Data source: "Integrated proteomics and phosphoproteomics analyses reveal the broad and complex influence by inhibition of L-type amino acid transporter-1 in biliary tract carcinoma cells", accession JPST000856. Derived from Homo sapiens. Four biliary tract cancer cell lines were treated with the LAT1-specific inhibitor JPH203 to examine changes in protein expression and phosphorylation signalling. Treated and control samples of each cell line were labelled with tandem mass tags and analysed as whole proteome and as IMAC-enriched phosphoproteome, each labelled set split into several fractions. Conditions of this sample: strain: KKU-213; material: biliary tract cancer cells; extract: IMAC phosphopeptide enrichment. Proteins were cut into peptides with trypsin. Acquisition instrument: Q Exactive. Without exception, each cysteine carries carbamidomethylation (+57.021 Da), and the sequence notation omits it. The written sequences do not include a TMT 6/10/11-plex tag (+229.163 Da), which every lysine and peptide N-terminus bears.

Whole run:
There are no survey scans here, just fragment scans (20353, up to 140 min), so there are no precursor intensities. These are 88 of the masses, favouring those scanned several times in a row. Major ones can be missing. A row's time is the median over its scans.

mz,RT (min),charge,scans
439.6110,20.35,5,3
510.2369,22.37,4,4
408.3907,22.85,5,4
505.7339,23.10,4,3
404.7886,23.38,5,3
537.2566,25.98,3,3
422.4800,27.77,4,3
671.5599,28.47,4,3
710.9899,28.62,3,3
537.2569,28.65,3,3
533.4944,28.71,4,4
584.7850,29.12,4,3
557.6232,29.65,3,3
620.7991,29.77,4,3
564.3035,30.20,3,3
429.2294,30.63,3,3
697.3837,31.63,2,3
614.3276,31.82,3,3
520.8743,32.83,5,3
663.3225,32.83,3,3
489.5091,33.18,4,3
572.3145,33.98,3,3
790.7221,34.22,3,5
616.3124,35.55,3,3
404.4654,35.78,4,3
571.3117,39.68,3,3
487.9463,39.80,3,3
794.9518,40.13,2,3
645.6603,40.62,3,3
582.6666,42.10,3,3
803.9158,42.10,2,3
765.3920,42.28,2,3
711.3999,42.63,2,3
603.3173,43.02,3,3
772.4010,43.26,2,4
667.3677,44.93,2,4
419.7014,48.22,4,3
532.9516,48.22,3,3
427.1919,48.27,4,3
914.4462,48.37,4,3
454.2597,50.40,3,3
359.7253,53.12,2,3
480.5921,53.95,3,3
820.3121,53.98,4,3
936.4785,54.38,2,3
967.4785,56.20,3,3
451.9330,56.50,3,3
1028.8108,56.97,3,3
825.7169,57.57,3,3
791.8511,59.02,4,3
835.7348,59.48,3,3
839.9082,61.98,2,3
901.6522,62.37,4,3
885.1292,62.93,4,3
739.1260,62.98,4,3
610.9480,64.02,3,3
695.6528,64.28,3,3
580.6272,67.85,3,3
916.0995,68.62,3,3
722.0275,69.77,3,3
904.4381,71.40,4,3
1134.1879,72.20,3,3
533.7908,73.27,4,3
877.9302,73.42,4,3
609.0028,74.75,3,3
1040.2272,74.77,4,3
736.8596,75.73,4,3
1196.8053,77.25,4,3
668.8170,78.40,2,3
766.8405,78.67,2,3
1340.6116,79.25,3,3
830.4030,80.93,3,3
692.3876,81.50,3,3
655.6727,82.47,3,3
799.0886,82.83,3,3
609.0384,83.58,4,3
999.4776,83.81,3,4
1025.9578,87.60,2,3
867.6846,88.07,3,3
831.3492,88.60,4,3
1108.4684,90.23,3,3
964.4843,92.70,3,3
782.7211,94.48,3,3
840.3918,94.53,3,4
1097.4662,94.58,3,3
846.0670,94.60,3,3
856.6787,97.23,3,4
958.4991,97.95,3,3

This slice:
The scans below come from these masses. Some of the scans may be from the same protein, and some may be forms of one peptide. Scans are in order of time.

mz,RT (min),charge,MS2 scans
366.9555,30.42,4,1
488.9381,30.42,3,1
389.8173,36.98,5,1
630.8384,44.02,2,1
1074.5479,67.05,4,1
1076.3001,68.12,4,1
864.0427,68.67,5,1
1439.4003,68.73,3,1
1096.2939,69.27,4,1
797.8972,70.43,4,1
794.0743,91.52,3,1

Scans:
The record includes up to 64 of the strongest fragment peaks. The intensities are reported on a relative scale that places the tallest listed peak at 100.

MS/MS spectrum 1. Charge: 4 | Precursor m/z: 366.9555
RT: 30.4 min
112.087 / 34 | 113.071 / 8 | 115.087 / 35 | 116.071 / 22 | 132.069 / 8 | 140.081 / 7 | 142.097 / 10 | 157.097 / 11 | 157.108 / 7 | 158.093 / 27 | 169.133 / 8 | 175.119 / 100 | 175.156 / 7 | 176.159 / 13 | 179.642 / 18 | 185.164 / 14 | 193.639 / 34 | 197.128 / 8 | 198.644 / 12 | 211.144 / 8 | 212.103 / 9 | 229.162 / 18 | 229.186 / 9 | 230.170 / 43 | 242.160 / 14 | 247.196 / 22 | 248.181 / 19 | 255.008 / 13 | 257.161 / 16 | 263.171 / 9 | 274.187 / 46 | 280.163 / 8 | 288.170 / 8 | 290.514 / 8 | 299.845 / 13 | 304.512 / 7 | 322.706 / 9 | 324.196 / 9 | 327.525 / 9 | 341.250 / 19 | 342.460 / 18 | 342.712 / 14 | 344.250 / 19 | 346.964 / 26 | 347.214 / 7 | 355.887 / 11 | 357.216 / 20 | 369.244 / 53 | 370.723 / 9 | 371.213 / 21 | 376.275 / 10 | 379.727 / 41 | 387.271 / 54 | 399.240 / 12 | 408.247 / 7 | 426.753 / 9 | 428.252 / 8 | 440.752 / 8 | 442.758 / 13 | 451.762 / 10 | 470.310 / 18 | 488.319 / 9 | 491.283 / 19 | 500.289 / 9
Peptide call: RPS[+79.9663]GNRTLVR [toss-up] or RPSGNRT[+79.9663]LVR [toss-up]
Too few site-determining ions to place the modification firmly.
Protein: Anoctamin-1 (ANO1, Q5XXA6)
Annotation (best match):
| m/z | ion |
|---|---|
| 112.087 | immonium R-NH3 |
| 157.108 | y1-H2O |
| 158.093 | y1-NH3 |
| 175.119 | y1 |
| 193.639 | b1 2+ |
| 230.170 | whole tag |
| 257.161 | y2-NH3 |
| 274.187 | y2 |
| 342.460 | parent-H3PO4 4+ |
| 342.712 | parent-H3PO4 4+ M+1 |
| 387.271 | y3 |
| 399.240 | y7-H2O 2+ |
| 408.247 | y7 2+ |
| 442.758 | y8-H3PO4 2+ |
| 470.310 | y4-H2O |
| 488.319 | y4 |
| 491.283 | y9-H3PO4 2+ |

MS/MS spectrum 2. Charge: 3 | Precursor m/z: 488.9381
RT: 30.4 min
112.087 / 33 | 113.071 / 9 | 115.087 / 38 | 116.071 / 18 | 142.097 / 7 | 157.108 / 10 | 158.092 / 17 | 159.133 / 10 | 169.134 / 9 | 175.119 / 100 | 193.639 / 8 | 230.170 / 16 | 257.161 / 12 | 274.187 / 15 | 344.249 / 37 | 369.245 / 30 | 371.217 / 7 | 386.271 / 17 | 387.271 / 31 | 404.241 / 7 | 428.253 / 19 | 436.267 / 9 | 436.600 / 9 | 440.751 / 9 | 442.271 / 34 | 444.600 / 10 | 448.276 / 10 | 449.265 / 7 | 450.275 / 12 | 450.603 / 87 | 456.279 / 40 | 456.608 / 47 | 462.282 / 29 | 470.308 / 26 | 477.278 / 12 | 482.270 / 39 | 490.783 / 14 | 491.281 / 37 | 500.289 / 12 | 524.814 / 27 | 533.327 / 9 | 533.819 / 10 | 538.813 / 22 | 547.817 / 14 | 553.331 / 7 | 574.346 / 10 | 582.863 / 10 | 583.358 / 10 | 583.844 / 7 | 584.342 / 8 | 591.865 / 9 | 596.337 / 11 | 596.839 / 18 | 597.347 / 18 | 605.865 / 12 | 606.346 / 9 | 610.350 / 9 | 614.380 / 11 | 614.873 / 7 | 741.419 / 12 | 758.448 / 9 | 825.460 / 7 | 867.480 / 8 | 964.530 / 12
Peptide call: RPSGNRT[+79.9663]LVR [near certain]
Protein: Anoctamin-1 (ANO1, Q5XXA6)
Annotation:
| m/z | ion |
|---|---|
| 112.087 | immonium R-NH3 |
| 157.108 | y1-H2O |
| 158.092 | y1-NH3 |
| 175.119 | y1 |
| 193.639 | b1 2+ |
| 230.170 | whole tag |
| 257.161 | y2-NH3 |
| 274.187 | y2 |
| 371.217 | b5 2+ |
| 386.271 | b1 |
| 387.271 | y3 |
| 440.751 | b6-NH3 2+ |
| 449.265 | b6 2+ |
| 456.279 | parent-H3PO4 3+ |
| 470.308 | y4-H3PO4 |
| 490.783 | b7-H3PO4 2+ |
| 491.281 | y9-H3PO4 2+ |
| 553.331 | b3-NH3 |
| 610.350 | b4-NH3 |
| 741.419 | b5 |

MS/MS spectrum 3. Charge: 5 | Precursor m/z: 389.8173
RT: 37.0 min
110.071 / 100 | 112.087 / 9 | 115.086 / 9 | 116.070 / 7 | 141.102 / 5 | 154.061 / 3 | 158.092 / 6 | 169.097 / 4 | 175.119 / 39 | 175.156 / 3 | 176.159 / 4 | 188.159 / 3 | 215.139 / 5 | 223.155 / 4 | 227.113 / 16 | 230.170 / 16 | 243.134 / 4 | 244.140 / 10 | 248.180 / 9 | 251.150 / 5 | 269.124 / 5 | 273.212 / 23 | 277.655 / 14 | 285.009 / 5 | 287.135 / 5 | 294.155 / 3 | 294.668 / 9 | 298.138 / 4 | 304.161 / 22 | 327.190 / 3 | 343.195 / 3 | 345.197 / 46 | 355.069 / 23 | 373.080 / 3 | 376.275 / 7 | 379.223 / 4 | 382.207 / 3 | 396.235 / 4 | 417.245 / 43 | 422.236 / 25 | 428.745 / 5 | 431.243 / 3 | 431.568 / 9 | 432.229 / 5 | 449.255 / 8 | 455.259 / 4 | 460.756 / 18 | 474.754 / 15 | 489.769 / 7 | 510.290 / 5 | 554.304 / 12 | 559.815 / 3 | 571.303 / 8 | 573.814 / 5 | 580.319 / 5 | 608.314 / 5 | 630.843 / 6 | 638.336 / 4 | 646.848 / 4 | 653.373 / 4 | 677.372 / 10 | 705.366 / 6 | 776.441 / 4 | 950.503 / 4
Peptide call: DSRPPGRPAEVHLER [near certain]
Protein: Mediator of DNA damage checkpoint protein 1 (MDC1, Q14676)
Annotation:
| m/z | ion |
|---|---|
| 110.071 | immonium H |
| 112.087 | immonium R-NH3 |
| 141.102 | int. PA-CO |
| 158.092 | y1-NH3 |
| 169.097 | int. PA |
| 175.119 | y1 |
| 215.139 | int. LE-CO |
| 223.155 | int. HL-CO |
| 230.170 | whole tag |
| 243.134 | int. LE |
| 244.140 | int. SR |
| 251.150 | int. HL |
| 277.655 | y4 2+ |
| 287.135 | y2-NH3 |
| 294.668 | b3 2+ |
| 298.138 | int. PAE |
| 304.161 | y2 |
| 327.190 | y5 2+ |
| 343.195 | b4 2+ |
| 345.197 | b1 |
| 417.245 | y3 |
| 431.568 | b10 3+ |
| 432.229 | b2 |
| 489.769 | b7-NH3 2+ |
| 554.304 | y4 |
| 571.303 | b3-NH3 |
| 573.814 | b9-NH3 2+ |
| 608.314 | int. PGRPAE |
| 630.843 | y11 2+ |
| 638.336 | b10-NH3 2+ |
| 646.848 | b10 2+ |
| 653.373 | y5 |
| 950.503 | y8 |

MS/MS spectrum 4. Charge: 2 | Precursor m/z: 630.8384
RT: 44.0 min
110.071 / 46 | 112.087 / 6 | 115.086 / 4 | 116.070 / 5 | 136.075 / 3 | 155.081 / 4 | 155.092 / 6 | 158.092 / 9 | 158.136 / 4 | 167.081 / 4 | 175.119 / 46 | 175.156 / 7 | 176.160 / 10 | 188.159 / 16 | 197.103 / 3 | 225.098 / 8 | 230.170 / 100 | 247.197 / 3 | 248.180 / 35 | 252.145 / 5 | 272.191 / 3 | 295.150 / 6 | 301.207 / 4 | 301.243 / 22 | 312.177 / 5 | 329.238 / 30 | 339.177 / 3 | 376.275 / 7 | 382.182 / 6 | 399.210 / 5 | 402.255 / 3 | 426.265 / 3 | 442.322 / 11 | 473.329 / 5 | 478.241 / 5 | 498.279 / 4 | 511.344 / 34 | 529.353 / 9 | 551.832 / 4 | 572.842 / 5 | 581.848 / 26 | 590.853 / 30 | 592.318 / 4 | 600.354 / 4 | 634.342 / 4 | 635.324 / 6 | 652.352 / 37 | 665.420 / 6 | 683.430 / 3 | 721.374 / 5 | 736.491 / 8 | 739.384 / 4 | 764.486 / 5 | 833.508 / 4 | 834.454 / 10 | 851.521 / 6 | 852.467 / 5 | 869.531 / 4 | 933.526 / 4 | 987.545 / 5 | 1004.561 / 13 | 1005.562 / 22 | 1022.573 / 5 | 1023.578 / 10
Peptide call: VLS[+79.9663]PGVSHR [near certain]
Protein: Mediator of DNA damage checkpoint protein 1 (MDC1, Q14676)
Annotation:
| m/z | ion |
|---|---|
| 110.071 | immonium H |
| 112.087 | immonium R-NH3 |
| 155.081 | int. PG |
| 158.092 | y1-NH3 |
| 175.119 | y1 |
| 197.103 | int. SH-CO |
| 225.098 | int. SH |
| 230.170 | whole tag |
| 295.150 | y2-NH3 |
| 301.243 | a1 |
| 312.177 | y2 |
| 329.238 | b1 |
| 382.182 | y3-NH3 |
| 399.210 | y3 |
| 442.322 | b2 |
| 478.241 | int. PGVSH |
| 498.279 | y4 |
| 511.344 | b3-H3PO4 |
| 581.848 | parent-H3PO4 2+ |
| 634.342 | y6-H2O |
| 635.324 | y6-NH3 |
| 652.352 | y6 |
| 665.420 | b5-H3PO4 |
| 721.374 | y7-H3PO4 |
| 764.486 | b6-H3PO4 |
| 834.454 | y8-H3PO4 |
| 851.521 | b7-H3PO4 |

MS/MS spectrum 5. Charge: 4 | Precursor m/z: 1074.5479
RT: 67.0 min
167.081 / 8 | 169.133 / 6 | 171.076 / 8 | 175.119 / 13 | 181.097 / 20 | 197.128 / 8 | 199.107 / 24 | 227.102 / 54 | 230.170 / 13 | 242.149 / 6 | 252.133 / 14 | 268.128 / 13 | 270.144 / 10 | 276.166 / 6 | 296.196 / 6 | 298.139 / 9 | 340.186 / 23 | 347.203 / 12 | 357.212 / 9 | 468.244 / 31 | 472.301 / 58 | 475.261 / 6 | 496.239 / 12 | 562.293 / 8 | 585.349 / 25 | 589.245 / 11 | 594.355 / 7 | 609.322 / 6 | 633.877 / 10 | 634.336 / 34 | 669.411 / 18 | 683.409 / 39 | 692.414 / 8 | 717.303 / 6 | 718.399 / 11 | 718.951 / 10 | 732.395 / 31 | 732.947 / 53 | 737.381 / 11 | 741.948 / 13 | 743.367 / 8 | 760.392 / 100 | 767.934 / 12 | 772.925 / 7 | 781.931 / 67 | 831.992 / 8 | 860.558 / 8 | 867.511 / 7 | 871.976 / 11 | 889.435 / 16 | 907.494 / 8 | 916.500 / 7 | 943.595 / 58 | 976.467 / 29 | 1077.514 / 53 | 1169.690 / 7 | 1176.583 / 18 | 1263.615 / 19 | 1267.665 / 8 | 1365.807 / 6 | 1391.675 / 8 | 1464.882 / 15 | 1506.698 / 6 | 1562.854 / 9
Peptide call: SSVKT[+79.9663]PETVVPTAPELQASASTDQPVTSEPTSRTTR picked at isotope +1 [toss-up] or SSVKT[+79.9663]PETVVPTAPELQ[+0.9840]ASASTDQPVTSEPTSRTTR [long shot]
The 1 Da shift has two readings: isotope or deamidation.
Protein: Mediator of DNA damage checkpoint protein 1 (MDC1, Q14676), if the peptide is right
Annotation (best match):
| m/z | ion |
|---|---|
| 175.119 | y1 |
| 230.170 | whole tag |
| 276.166 | y2 |
| 472.301 | b5-H3PO4 2+ |
| 585.349 | b7-H3PO4 2+ |
| 634.336 | b7 2+ |
| 860.558 | b4 |
| 943.595 | b5-H3PO4 |
| 1169.690 | b7-H3PO4 |
| 1267.665 | b7 |

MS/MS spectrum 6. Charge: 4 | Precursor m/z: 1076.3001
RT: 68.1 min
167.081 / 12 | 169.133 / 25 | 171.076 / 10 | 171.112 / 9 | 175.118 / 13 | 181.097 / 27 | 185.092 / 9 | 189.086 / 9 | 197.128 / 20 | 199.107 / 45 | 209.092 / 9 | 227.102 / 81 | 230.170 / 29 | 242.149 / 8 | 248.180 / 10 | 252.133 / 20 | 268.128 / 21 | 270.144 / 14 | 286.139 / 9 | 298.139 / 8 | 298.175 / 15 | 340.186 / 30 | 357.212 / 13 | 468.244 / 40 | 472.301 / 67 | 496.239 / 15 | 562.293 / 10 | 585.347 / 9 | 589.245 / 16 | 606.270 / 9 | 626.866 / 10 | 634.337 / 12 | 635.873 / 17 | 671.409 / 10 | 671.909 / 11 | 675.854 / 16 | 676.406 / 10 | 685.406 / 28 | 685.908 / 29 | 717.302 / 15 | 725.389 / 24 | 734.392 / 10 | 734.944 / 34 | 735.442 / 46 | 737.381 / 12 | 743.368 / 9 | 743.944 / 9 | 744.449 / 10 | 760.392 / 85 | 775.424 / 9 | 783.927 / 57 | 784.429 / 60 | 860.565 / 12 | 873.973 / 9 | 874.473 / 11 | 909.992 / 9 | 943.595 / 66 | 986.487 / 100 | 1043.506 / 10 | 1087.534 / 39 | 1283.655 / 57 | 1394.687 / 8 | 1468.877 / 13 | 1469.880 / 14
Peptide call: SSVKT[+79.9663]PETVVPTAPELQPSTSTDQPVTPEPTSQATR [likely] or SS[+79.9663]VKTPETVVPTAPELQPSTSTDQPVTPEPTSQATR [long shot]
Too few site-determining ions to place the modification firmly.
Protein: Mediator of DNA damage checkpoint protein 1 (MDC1, Q14676)
Annotation (best match):
| m/z | ion |
|---|---|
| 167.081 | int. PS-H2O |
| 169.133 | int. VP-CO |
| 171.076 | int. ST-H2O |
| 171.112 | int. PT-CO |
| 175.118 | y1 |
| 181.097 | int. PT-H2O |
| 185.092 | int. PS |
| 189.086 | int. ST |
| 197.128 | int. VP |
| 199.107 | int. PT |
| 209.092 | int. PE-H2O |
| 227.102 | int. PE |
| 230.170 | whole tag |
| 242.149 | int. LQ |
| 252.133 | int. PTA-H2O |
| 268.128 | int. PST-H2O |
| 270.144 | int. PTA |
| 286.139 | int. PST |
| 298.139 | int. APE |
| 298.175 | int. VPT |
| 340.186 | int. PEL |
| 468.244 | int. PELQ |
| 472.301 | b5-H3PO4 2+ |
| 496.239 | int. PTAPE |
| 562.293 | y5 |
| 585.347 | b7-H3PO4 2+ |
| 589.245 | int. PSTSTD |
| 634.337 | b7 2+ |
| 635.873 | b8-H3PO4 2+ |
| 675.854 | b8-H2O 2+ |
| 685.406 | b9-H3PO4 2+ |
| 685.908 | b9-H3PO4 2+ M+1 |
| 725.389 | b9-H2O 2+ |
| 734.392 | b9 2+ |
| 734.944 | b10-H3PO4 2+ |
| 735.442 | b10-H3PO4 2+ M+1 |
| 743.368 | y7-NH3 |
| 760.392 | y7 |
| 783.927 | b10 2+ |
| 784.429 | b10 2+ M+1 |
| 860.565 | b4 |
| 873.973 | b12-H2O 2+ |
| 874.473 | b12-NH3 2+ |
| 909.992 | b13-NH3 2+ |
| 943.595 | b5-H3PO4 |
| 986.487 | y9 |
| 1087.534 | y10 |
| 1283.655 | y12 |
| 1394.687 | y13-NH3 |
| 1468.877 | b10-H3PO4 |
| 1469.880 | b10-H3PO4 M+1 |

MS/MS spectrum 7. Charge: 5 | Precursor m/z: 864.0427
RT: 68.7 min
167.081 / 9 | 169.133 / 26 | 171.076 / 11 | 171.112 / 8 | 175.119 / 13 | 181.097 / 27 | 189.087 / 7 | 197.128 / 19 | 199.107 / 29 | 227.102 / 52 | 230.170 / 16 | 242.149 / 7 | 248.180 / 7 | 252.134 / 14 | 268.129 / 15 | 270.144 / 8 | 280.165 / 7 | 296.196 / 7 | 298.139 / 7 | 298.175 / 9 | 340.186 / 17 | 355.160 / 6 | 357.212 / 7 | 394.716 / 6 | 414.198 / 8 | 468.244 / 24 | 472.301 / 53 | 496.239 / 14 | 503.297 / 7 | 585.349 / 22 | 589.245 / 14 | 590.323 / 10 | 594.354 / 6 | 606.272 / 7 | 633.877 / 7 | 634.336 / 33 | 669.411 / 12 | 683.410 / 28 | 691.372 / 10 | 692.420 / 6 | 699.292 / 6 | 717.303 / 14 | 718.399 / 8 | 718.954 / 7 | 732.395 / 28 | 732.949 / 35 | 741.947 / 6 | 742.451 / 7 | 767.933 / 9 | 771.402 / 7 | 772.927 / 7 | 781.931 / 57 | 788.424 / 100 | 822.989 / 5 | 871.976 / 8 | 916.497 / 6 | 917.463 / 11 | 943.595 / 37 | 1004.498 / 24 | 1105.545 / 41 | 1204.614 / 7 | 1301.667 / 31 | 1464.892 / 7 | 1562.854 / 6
Peptide call: SSVKT[+79.9663]PEPVVPTAPELQPSTSTDQPVTSEPTSQVTR [likely] or S[+79.9663]SVKTPEPVVPTAPELQPSTSTDQPVTSEPTSQVTR [long shot] or SS[+79.9663]VKTPEPVVPTAPELQPSTSTDQPVTSEPTSQVTR [long shot]
Too few site-determining ions to place the modification firmly.
Protein: Mediator of DNA damage checkpoint protein 1 (MDC1, Q14676)
Annotation (best match):
| m/z | ion |
|---|---|
| 169.133 | int. PV-CO |
| 171.076 | int. ST-H2O |
| 171.112 | int. PT-CO |
| 175.119 | y1 |
| 181.097 | int. PT-H2O |
| 189.087 | int. ST |
| 197.128 | int. PV |
| 199.107 | int. PT |
| 227.102 | int. PE |
| 230.170 | whole tag |
| 242.149 | int. LQ |
| 252.134 | int. PTA-H2O |
| 270.144 | int. PTA |
| 280.165 | int. VPT-H2O |
| 296.196 | int. PVV |
| 298.139 | int. APE |
| 298.175 | int. VPT |
| 340.186 | int. PEL |
| 394.716 | y7 2+ |
| 414.198 | int. QPST |
| 468.244 | int. PELQ |
| 472.301 | b5-H3PO4 2+ |
| 496.239 | int. PTAPE |
| 503.297 | b3 |
| 585.349 | b7-H3PO4 2+ |
| 589.245 | int. PSTSTD |
| 590.323 | y5 |
| 633.877 | b8-H3PO4 2+ |
| 634.336 | b7 2+ |
| 683.410 | b9-H3PO4 2+ |
| 691.372 | y6 |
| 732.395 | b9 2+ |
| 732.949 | b10-H3PO4 2+ |
| 771.402 | y7-NH3 |
| 772.927 | b10-H2O 2+ |
| 781.931 | b10 2+ |
| 788.424 | y7 |
| 871.976 | b12-H2O 2+ |
| 916.497 | b13 2+ |
| 917.463 | y8 |
| 943.595 | b5-H3PO4 |
| 1004.498 | y9 |
| 1105.545 | y10 |
| 1204.614 | y11 |
| 1301.667 | y12 |
| 1562.854 | b10 |

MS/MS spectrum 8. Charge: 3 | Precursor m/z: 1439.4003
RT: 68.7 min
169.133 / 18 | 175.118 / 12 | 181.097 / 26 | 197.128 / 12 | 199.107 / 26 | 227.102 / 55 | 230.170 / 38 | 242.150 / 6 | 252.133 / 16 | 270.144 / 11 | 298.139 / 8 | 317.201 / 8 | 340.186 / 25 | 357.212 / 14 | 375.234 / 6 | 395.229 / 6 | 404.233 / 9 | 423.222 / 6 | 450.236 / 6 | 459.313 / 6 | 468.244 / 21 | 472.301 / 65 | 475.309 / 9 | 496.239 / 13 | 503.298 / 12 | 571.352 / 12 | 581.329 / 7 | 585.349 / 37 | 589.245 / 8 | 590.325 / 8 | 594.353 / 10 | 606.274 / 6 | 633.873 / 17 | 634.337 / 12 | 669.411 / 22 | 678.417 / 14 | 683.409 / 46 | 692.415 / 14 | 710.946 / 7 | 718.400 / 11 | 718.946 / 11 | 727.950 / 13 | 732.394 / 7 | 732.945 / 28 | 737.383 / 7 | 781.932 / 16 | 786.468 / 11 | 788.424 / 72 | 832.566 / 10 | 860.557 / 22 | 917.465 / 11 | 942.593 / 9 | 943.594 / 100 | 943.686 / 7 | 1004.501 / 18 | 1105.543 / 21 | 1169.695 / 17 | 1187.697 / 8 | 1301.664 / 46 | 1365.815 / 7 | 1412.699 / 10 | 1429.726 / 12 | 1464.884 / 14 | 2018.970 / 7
Peptide call: SSVKT[+79.9663]PEPVVPTAPELQPSTSTDQPVTSEPTSQVTR [near certain]
Protein: Mediator of DNA damage checkpoint protein 1 (MDC1, Q14676)
Annotation:
| m/z | ion |
|---|---|
| 169.133 | int. PV-CO |
| 175.118 | y1 |
| 181.097 | int. PT-H2O |
| 197.128 | int. PV |
| 199.107 | int. PT |
| 227.102 | int. PE |
| 230.170 | whole tag |
| 242.150 | int. LQ |
| 252.133 | int. PTA-H2O |
| 270.144 | int. PTA |
| 298.139 | int. APE |
| 317.201 | b1 |
| 340.186 | int. PEL |
| 375.234 | y3 |
| 404.233 | b2 |
| 423.222 | int. PEPV |
| 450.236 | y8-H2O 2+ |
| 468.244 | int. PELQ |
| 472.301 | b5-H3PO4 2+ |
| 475.309 | a3 |
| 496.239 | int. PTAPE |
| 503.298 | b3 |
| 585.349 | b7-H3PO4 2+ |
| 589.245 | int. PSTSTD |
| 590.325 | y5 |
| 633.873 | b8-H3PO4 2+ |
| 634.337 | b7 2+ |
| 683.409 | b9-H3PO4 2+ |
| 732.394 | b9 2+ |
| 732.945 | b10-H3PO4 2+ |
| 781.932 | b10 2+ |
| 788.424 | y7 |
| 832.566 | a4 |
| 860.557 | b4 |
| 917.465 | y8 |
| 943.594 | b5-H3PO4 |
| 1004.501 | y9 |
| 1105.543 | y10 |
| 1169.695 | b7-H3PO4 |
| 1301.664 | y12 |
| 1365.815 | b9-H3PO4 |
| 1412.699 | y13-NH3 |
| 1429.726 | y13 |
| 1464.884 | b10-H3PO4 |

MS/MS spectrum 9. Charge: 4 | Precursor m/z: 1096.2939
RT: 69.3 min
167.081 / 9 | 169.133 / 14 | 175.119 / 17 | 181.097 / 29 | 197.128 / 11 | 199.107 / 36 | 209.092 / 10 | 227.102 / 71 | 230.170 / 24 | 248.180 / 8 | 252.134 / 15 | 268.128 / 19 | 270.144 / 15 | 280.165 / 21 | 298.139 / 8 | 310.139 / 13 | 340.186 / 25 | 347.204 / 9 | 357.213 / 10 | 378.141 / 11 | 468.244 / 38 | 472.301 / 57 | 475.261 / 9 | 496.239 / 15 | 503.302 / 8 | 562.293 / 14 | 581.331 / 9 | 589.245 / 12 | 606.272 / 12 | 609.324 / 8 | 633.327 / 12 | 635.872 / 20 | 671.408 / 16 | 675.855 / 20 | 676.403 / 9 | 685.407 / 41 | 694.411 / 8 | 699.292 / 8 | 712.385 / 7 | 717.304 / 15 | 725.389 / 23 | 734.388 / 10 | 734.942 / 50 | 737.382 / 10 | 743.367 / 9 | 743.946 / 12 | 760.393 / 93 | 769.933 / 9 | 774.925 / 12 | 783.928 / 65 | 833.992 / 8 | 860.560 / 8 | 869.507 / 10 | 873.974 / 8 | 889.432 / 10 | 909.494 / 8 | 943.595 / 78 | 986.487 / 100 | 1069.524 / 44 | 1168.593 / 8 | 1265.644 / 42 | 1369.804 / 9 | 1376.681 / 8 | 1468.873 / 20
Peptide call: SSVKT[+79.9663]PETVVPTAPELQPSTSTDQPVT[+79.9663]PEPTSQATR [near certain]
Protein: Mediator of DNA damage checkpoint protein 1 (MDC1, Q14676)
Annotation:
| m/z | ion |
|---|---|
| 169.133 | int. VP-CO |
| 175.119 | y1 |
| 181.097 | int. PT-H2O |
| 197.128 | int. VP |
| 199.107 | int. PT |
| 209.092 | int. PE-H2O |
| 227.102 | int. PE |
| 230.170 | whole tag |
| 252.134 | int. PTA-H2O |
| 270.144 | int. PTA |
| 298.139 | int. APE |
| 340.186 | int. PEL |
| 347.204 | y3 |
| 378.141 | int. PVT[+79.9663] |
| 468.244 | int. PELQ |
| 472.301 | b5-H3PO4 2+ |
| 475.261 | y4 |
| 496.239 | int. PTAPE |
| 503.302 | b3 |
| 562.293 | y5 |
| 589.245 | int. PSTSTD |
| 609.324 | int. PTAPEL |
| 633.327 | y12-H3PO4 2+ |
| 635.872 | b8-H3PO4 2+ |
| 675.855 | b8-H2O 2+ |
| 685.407 | b9-H3PO4 2+ |
| 725.389 | b9-H2O 2+ |
| 734.388 | b9 2+ |
| 734.942 | b10-H3PO4 2+ |
| 743.367 | y7-NH3 |
| 760.393 | y7 |
| 774.925 | b10-H2O 2+ |
| 783.928 | b10 2+ |
| 833.992 | b12-H3PO4 2+ |
| 860.560 | b4 |
| 869.507 | b13-H3PO4 2+ |
| 873.974 | b12-H2O 2+ |
| 889.432 | y8 |
| 909.494 | b13-H2O 2+ |
| 943.595 | b5-H3PO4 |
| 986.487 | y9 |
| 1069.524 | y10-H3PO4 |
| 1168.593 | y11-H3PO4 |
| 1265.644 | y12-H3PO4 |
| 1369.804 | b9-H3PO4 |
| 1468.873 | b10-H3PO4 |

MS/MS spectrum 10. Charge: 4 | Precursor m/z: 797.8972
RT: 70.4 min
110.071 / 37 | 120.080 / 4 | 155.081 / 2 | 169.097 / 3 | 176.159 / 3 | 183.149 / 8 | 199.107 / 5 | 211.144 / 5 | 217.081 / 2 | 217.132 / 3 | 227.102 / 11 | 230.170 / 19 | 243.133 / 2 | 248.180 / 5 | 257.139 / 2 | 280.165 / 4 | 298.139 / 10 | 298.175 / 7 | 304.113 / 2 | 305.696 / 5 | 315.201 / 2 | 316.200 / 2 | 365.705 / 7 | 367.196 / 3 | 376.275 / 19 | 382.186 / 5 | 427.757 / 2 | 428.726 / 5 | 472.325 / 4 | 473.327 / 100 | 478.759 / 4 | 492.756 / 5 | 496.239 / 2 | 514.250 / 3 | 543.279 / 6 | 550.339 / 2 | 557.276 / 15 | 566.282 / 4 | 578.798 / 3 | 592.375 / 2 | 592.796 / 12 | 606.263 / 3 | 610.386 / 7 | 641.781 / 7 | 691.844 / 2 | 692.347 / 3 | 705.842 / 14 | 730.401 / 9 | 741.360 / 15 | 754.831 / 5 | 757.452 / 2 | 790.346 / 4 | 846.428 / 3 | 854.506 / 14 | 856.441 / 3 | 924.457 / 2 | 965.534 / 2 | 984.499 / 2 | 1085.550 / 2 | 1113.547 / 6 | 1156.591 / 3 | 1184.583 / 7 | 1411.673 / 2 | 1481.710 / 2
Peptide call: TRQDGS[+79.9663]QEAPEAPLSSELEPFHPK [near certain]
Protein: Mediator of DNA damage checkpoint protein 1 (MDC1, Q14676)
Annotation:
| m/z | ion |
|---|---|
| 110.071 | immonium H |
| 120.080 | immonium F |
| 169.097 | int. AP |
| 183.149 | int. PL-CO |
| 199.107 | int. PE-CO |
| 211.144 | int. PL |
| 217.081 | int. SE |
| 227.102 | int. PE |
| 230.170 | whole tag |
| 243.133 | int. EL |
| 280.165 | int. PLS-H2O |
| 298.139 | int. EAP |
| 298.175 | int. PLS |
| 304.113 | int. SSE |
| 305.696 | y3 2+ |
| 365.705 | b4 2+ |
| 376.275 | y1 |
| 382.186 | int. PFH |
| 427.757 | y5 2+ |
| 428.726 | b6-H3PO4 2+ |
| 473.327 | y2 |
| 492.756 | b7-H3PO4 2+ |
| 514.250 | int. PLSSE |
| 557.276 | b8-H3PO4 2+ |
| 592.375 | y3-H2O |
| 592.796 | b9-H3PO4 2+ |
| 606.263 | b8 2+ |
| 610.386 | y3 |
| 641.781 | b9 2+ |
| 705.842 | b11-H3PO4 2+ |
| 730.401 | b4 |
| 741.360 | b12-H3PO4 2+ |
| 754.831 | b11 2+ |
| 757.452 | y4 |
| 790.346 | b12 2+ |
| 846.428 | b14-H3PO4 2+ |
| 854.506 | y5 |
| 856.441 | b6-H3PO4 |
| 965.534 | y6-H2O |
| 984.499 | b7-H3PO4 |
| 1113.547 | b8-H3PO4 |
| 1184.583 | b9-H3PO4 |
| 1481.710 | b12-H3PO4 |

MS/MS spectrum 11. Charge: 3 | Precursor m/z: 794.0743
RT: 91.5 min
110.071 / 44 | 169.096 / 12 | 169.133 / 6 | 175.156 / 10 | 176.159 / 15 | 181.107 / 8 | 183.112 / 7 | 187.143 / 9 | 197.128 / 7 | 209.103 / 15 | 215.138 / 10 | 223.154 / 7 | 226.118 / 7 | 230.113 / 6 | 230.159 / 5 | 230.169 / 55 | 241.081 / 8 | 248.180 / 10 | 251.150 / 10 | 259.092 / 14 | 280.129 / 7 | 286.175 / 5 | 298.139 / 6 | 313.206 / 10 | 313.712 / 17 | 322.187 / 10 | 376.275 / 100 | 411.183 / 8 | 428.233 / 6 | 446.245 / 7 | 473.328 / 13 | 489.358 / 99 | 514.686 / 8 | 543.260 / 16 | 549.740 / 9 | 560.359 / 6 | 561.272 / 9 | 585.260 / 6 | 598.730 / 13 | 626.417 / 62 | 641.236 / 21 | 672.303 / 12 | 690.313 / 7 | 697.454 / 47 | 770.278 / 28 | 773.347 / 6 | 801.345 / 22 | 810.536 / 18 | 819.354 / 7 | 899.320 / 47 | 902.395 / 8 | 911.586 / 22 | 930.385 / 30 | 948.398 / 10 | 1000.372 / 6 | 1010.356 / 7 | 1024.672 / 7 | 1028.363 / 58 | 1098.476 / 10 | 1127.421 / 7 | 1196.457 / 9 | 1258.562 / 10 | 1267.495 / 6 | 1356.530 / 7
Peptide call: T[+79.9663]DDEEEVSAALTLAHLK [near certain]
Protein: Mediator of DNA damage checkpoint protein 1 (MDC1, Q14676)
Annotation:
| m/z | ion |
|---|---|
| 110.071 | immonium H |
| 181.107 | int. AH-CO |
| 187.143 | int. LT-CO |
| 197.128 | int. LT-H2O |
| 209.103 | int. AH |
| 215.138 | int. LT |
| 223.154 | int. HL-CO |
| 230.113 | int. SAA |
| 230.169 | whole tag |
| 241.081 | int. EE-H2O |
| 251.150 | int. HL |
| 259.092 | int. EE |
| 286.175 | int. ALT |
| 313.712 | y3 2+ |
| 322.187 | int. LAH |
| 376.275 | y1 |
| 411.183 | b1 |
| 428.233 | b2-H3PO4 |
| 489.358 | y2 |
| 543.260 | b3-H3PO4 |
| 626.417 | y3 |
| 641.236 | b3 |
| 672.303 | b4-H3PO4 |
| 697.454 | y4 |
| 770.278 | b4 |
| 801.345 | b5-H3PO4 |
| 810.536 | y5 |
| 899.320 | b5 |
| 911.586 | y6 |
| 930.385 | b6-H3PO4 |
| 1000.372 | a6 |
| 1010.356 | b6-H2O |
| 1024.672 | y7 |
| 1028.363 | b6 |
| 1127.421 | b7 |
| 1196.457 | b8-H2O |
| 1258.562 | b10-H3PO4 |
| 1267.495 | b9-H2O |
| 1356.530 | b10 |

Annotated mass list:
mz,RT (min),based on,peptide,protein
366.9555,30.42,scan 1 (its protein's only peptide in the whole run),RPS[+79.9663]GNRTLVR (site uncertain),ANO1 (rests on one peptide)
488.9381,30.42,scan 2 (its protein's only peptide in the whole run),RPSGNRT[+79.9663]LVR,ANO1 (rests on one peptide)
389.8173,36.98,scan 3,DSRPPGRPAEVHLER,MDC1
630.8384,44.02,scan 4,VLS[+79.9663]PGVSHR,MDC1
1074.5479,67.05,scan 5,SSVKT[+79.9663]PETVVPTAPELQASASTDQPVTSEPTSRTTR picked at isotope +1 (only a guess),"MDC1, if the peptide is right"
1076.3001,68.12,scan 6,SSVKT[+79.9663]PETVVPTAPELQPSTSTDQPVTPEPTSQATR (site uncertain),MDC1
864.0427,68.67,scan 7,SSVKT[+79.9663]PEPVVPTAPELQPSTSTDQPVTSEPTSQVTR (site uncertain),MDC1
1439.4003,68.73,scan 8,SSVKT[+79.9663]PEPVVPTAPELQPSTSTDQPVTSEPTSQVTR,MDC1
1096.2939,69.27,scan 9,SSVKT[+79.9663]PETVVPTAPELQPSTSTDQPVT[+79.9663]PEPTSQATR,MDC1
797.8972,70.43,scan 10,TRQDGS[+79.9663]QEAPEAPLSSELEPFHPK,MDC1
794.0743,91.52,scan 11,T[+79.9663]DDEEEVSAALTLAHLK,MDC1

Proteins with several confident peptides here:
- Scans 3, 4, 6, 7, 8, 9, 10 and 11: 6 peptides of Mediator of DNA damage checkpoint protein 1 (MDC1, Q14676). These scans cover residues 106-114, 306-320, 404-420, 1081-1104, 1153-1188 and 1440-1475 of its 2089 residues. Scan 5 may belong here too.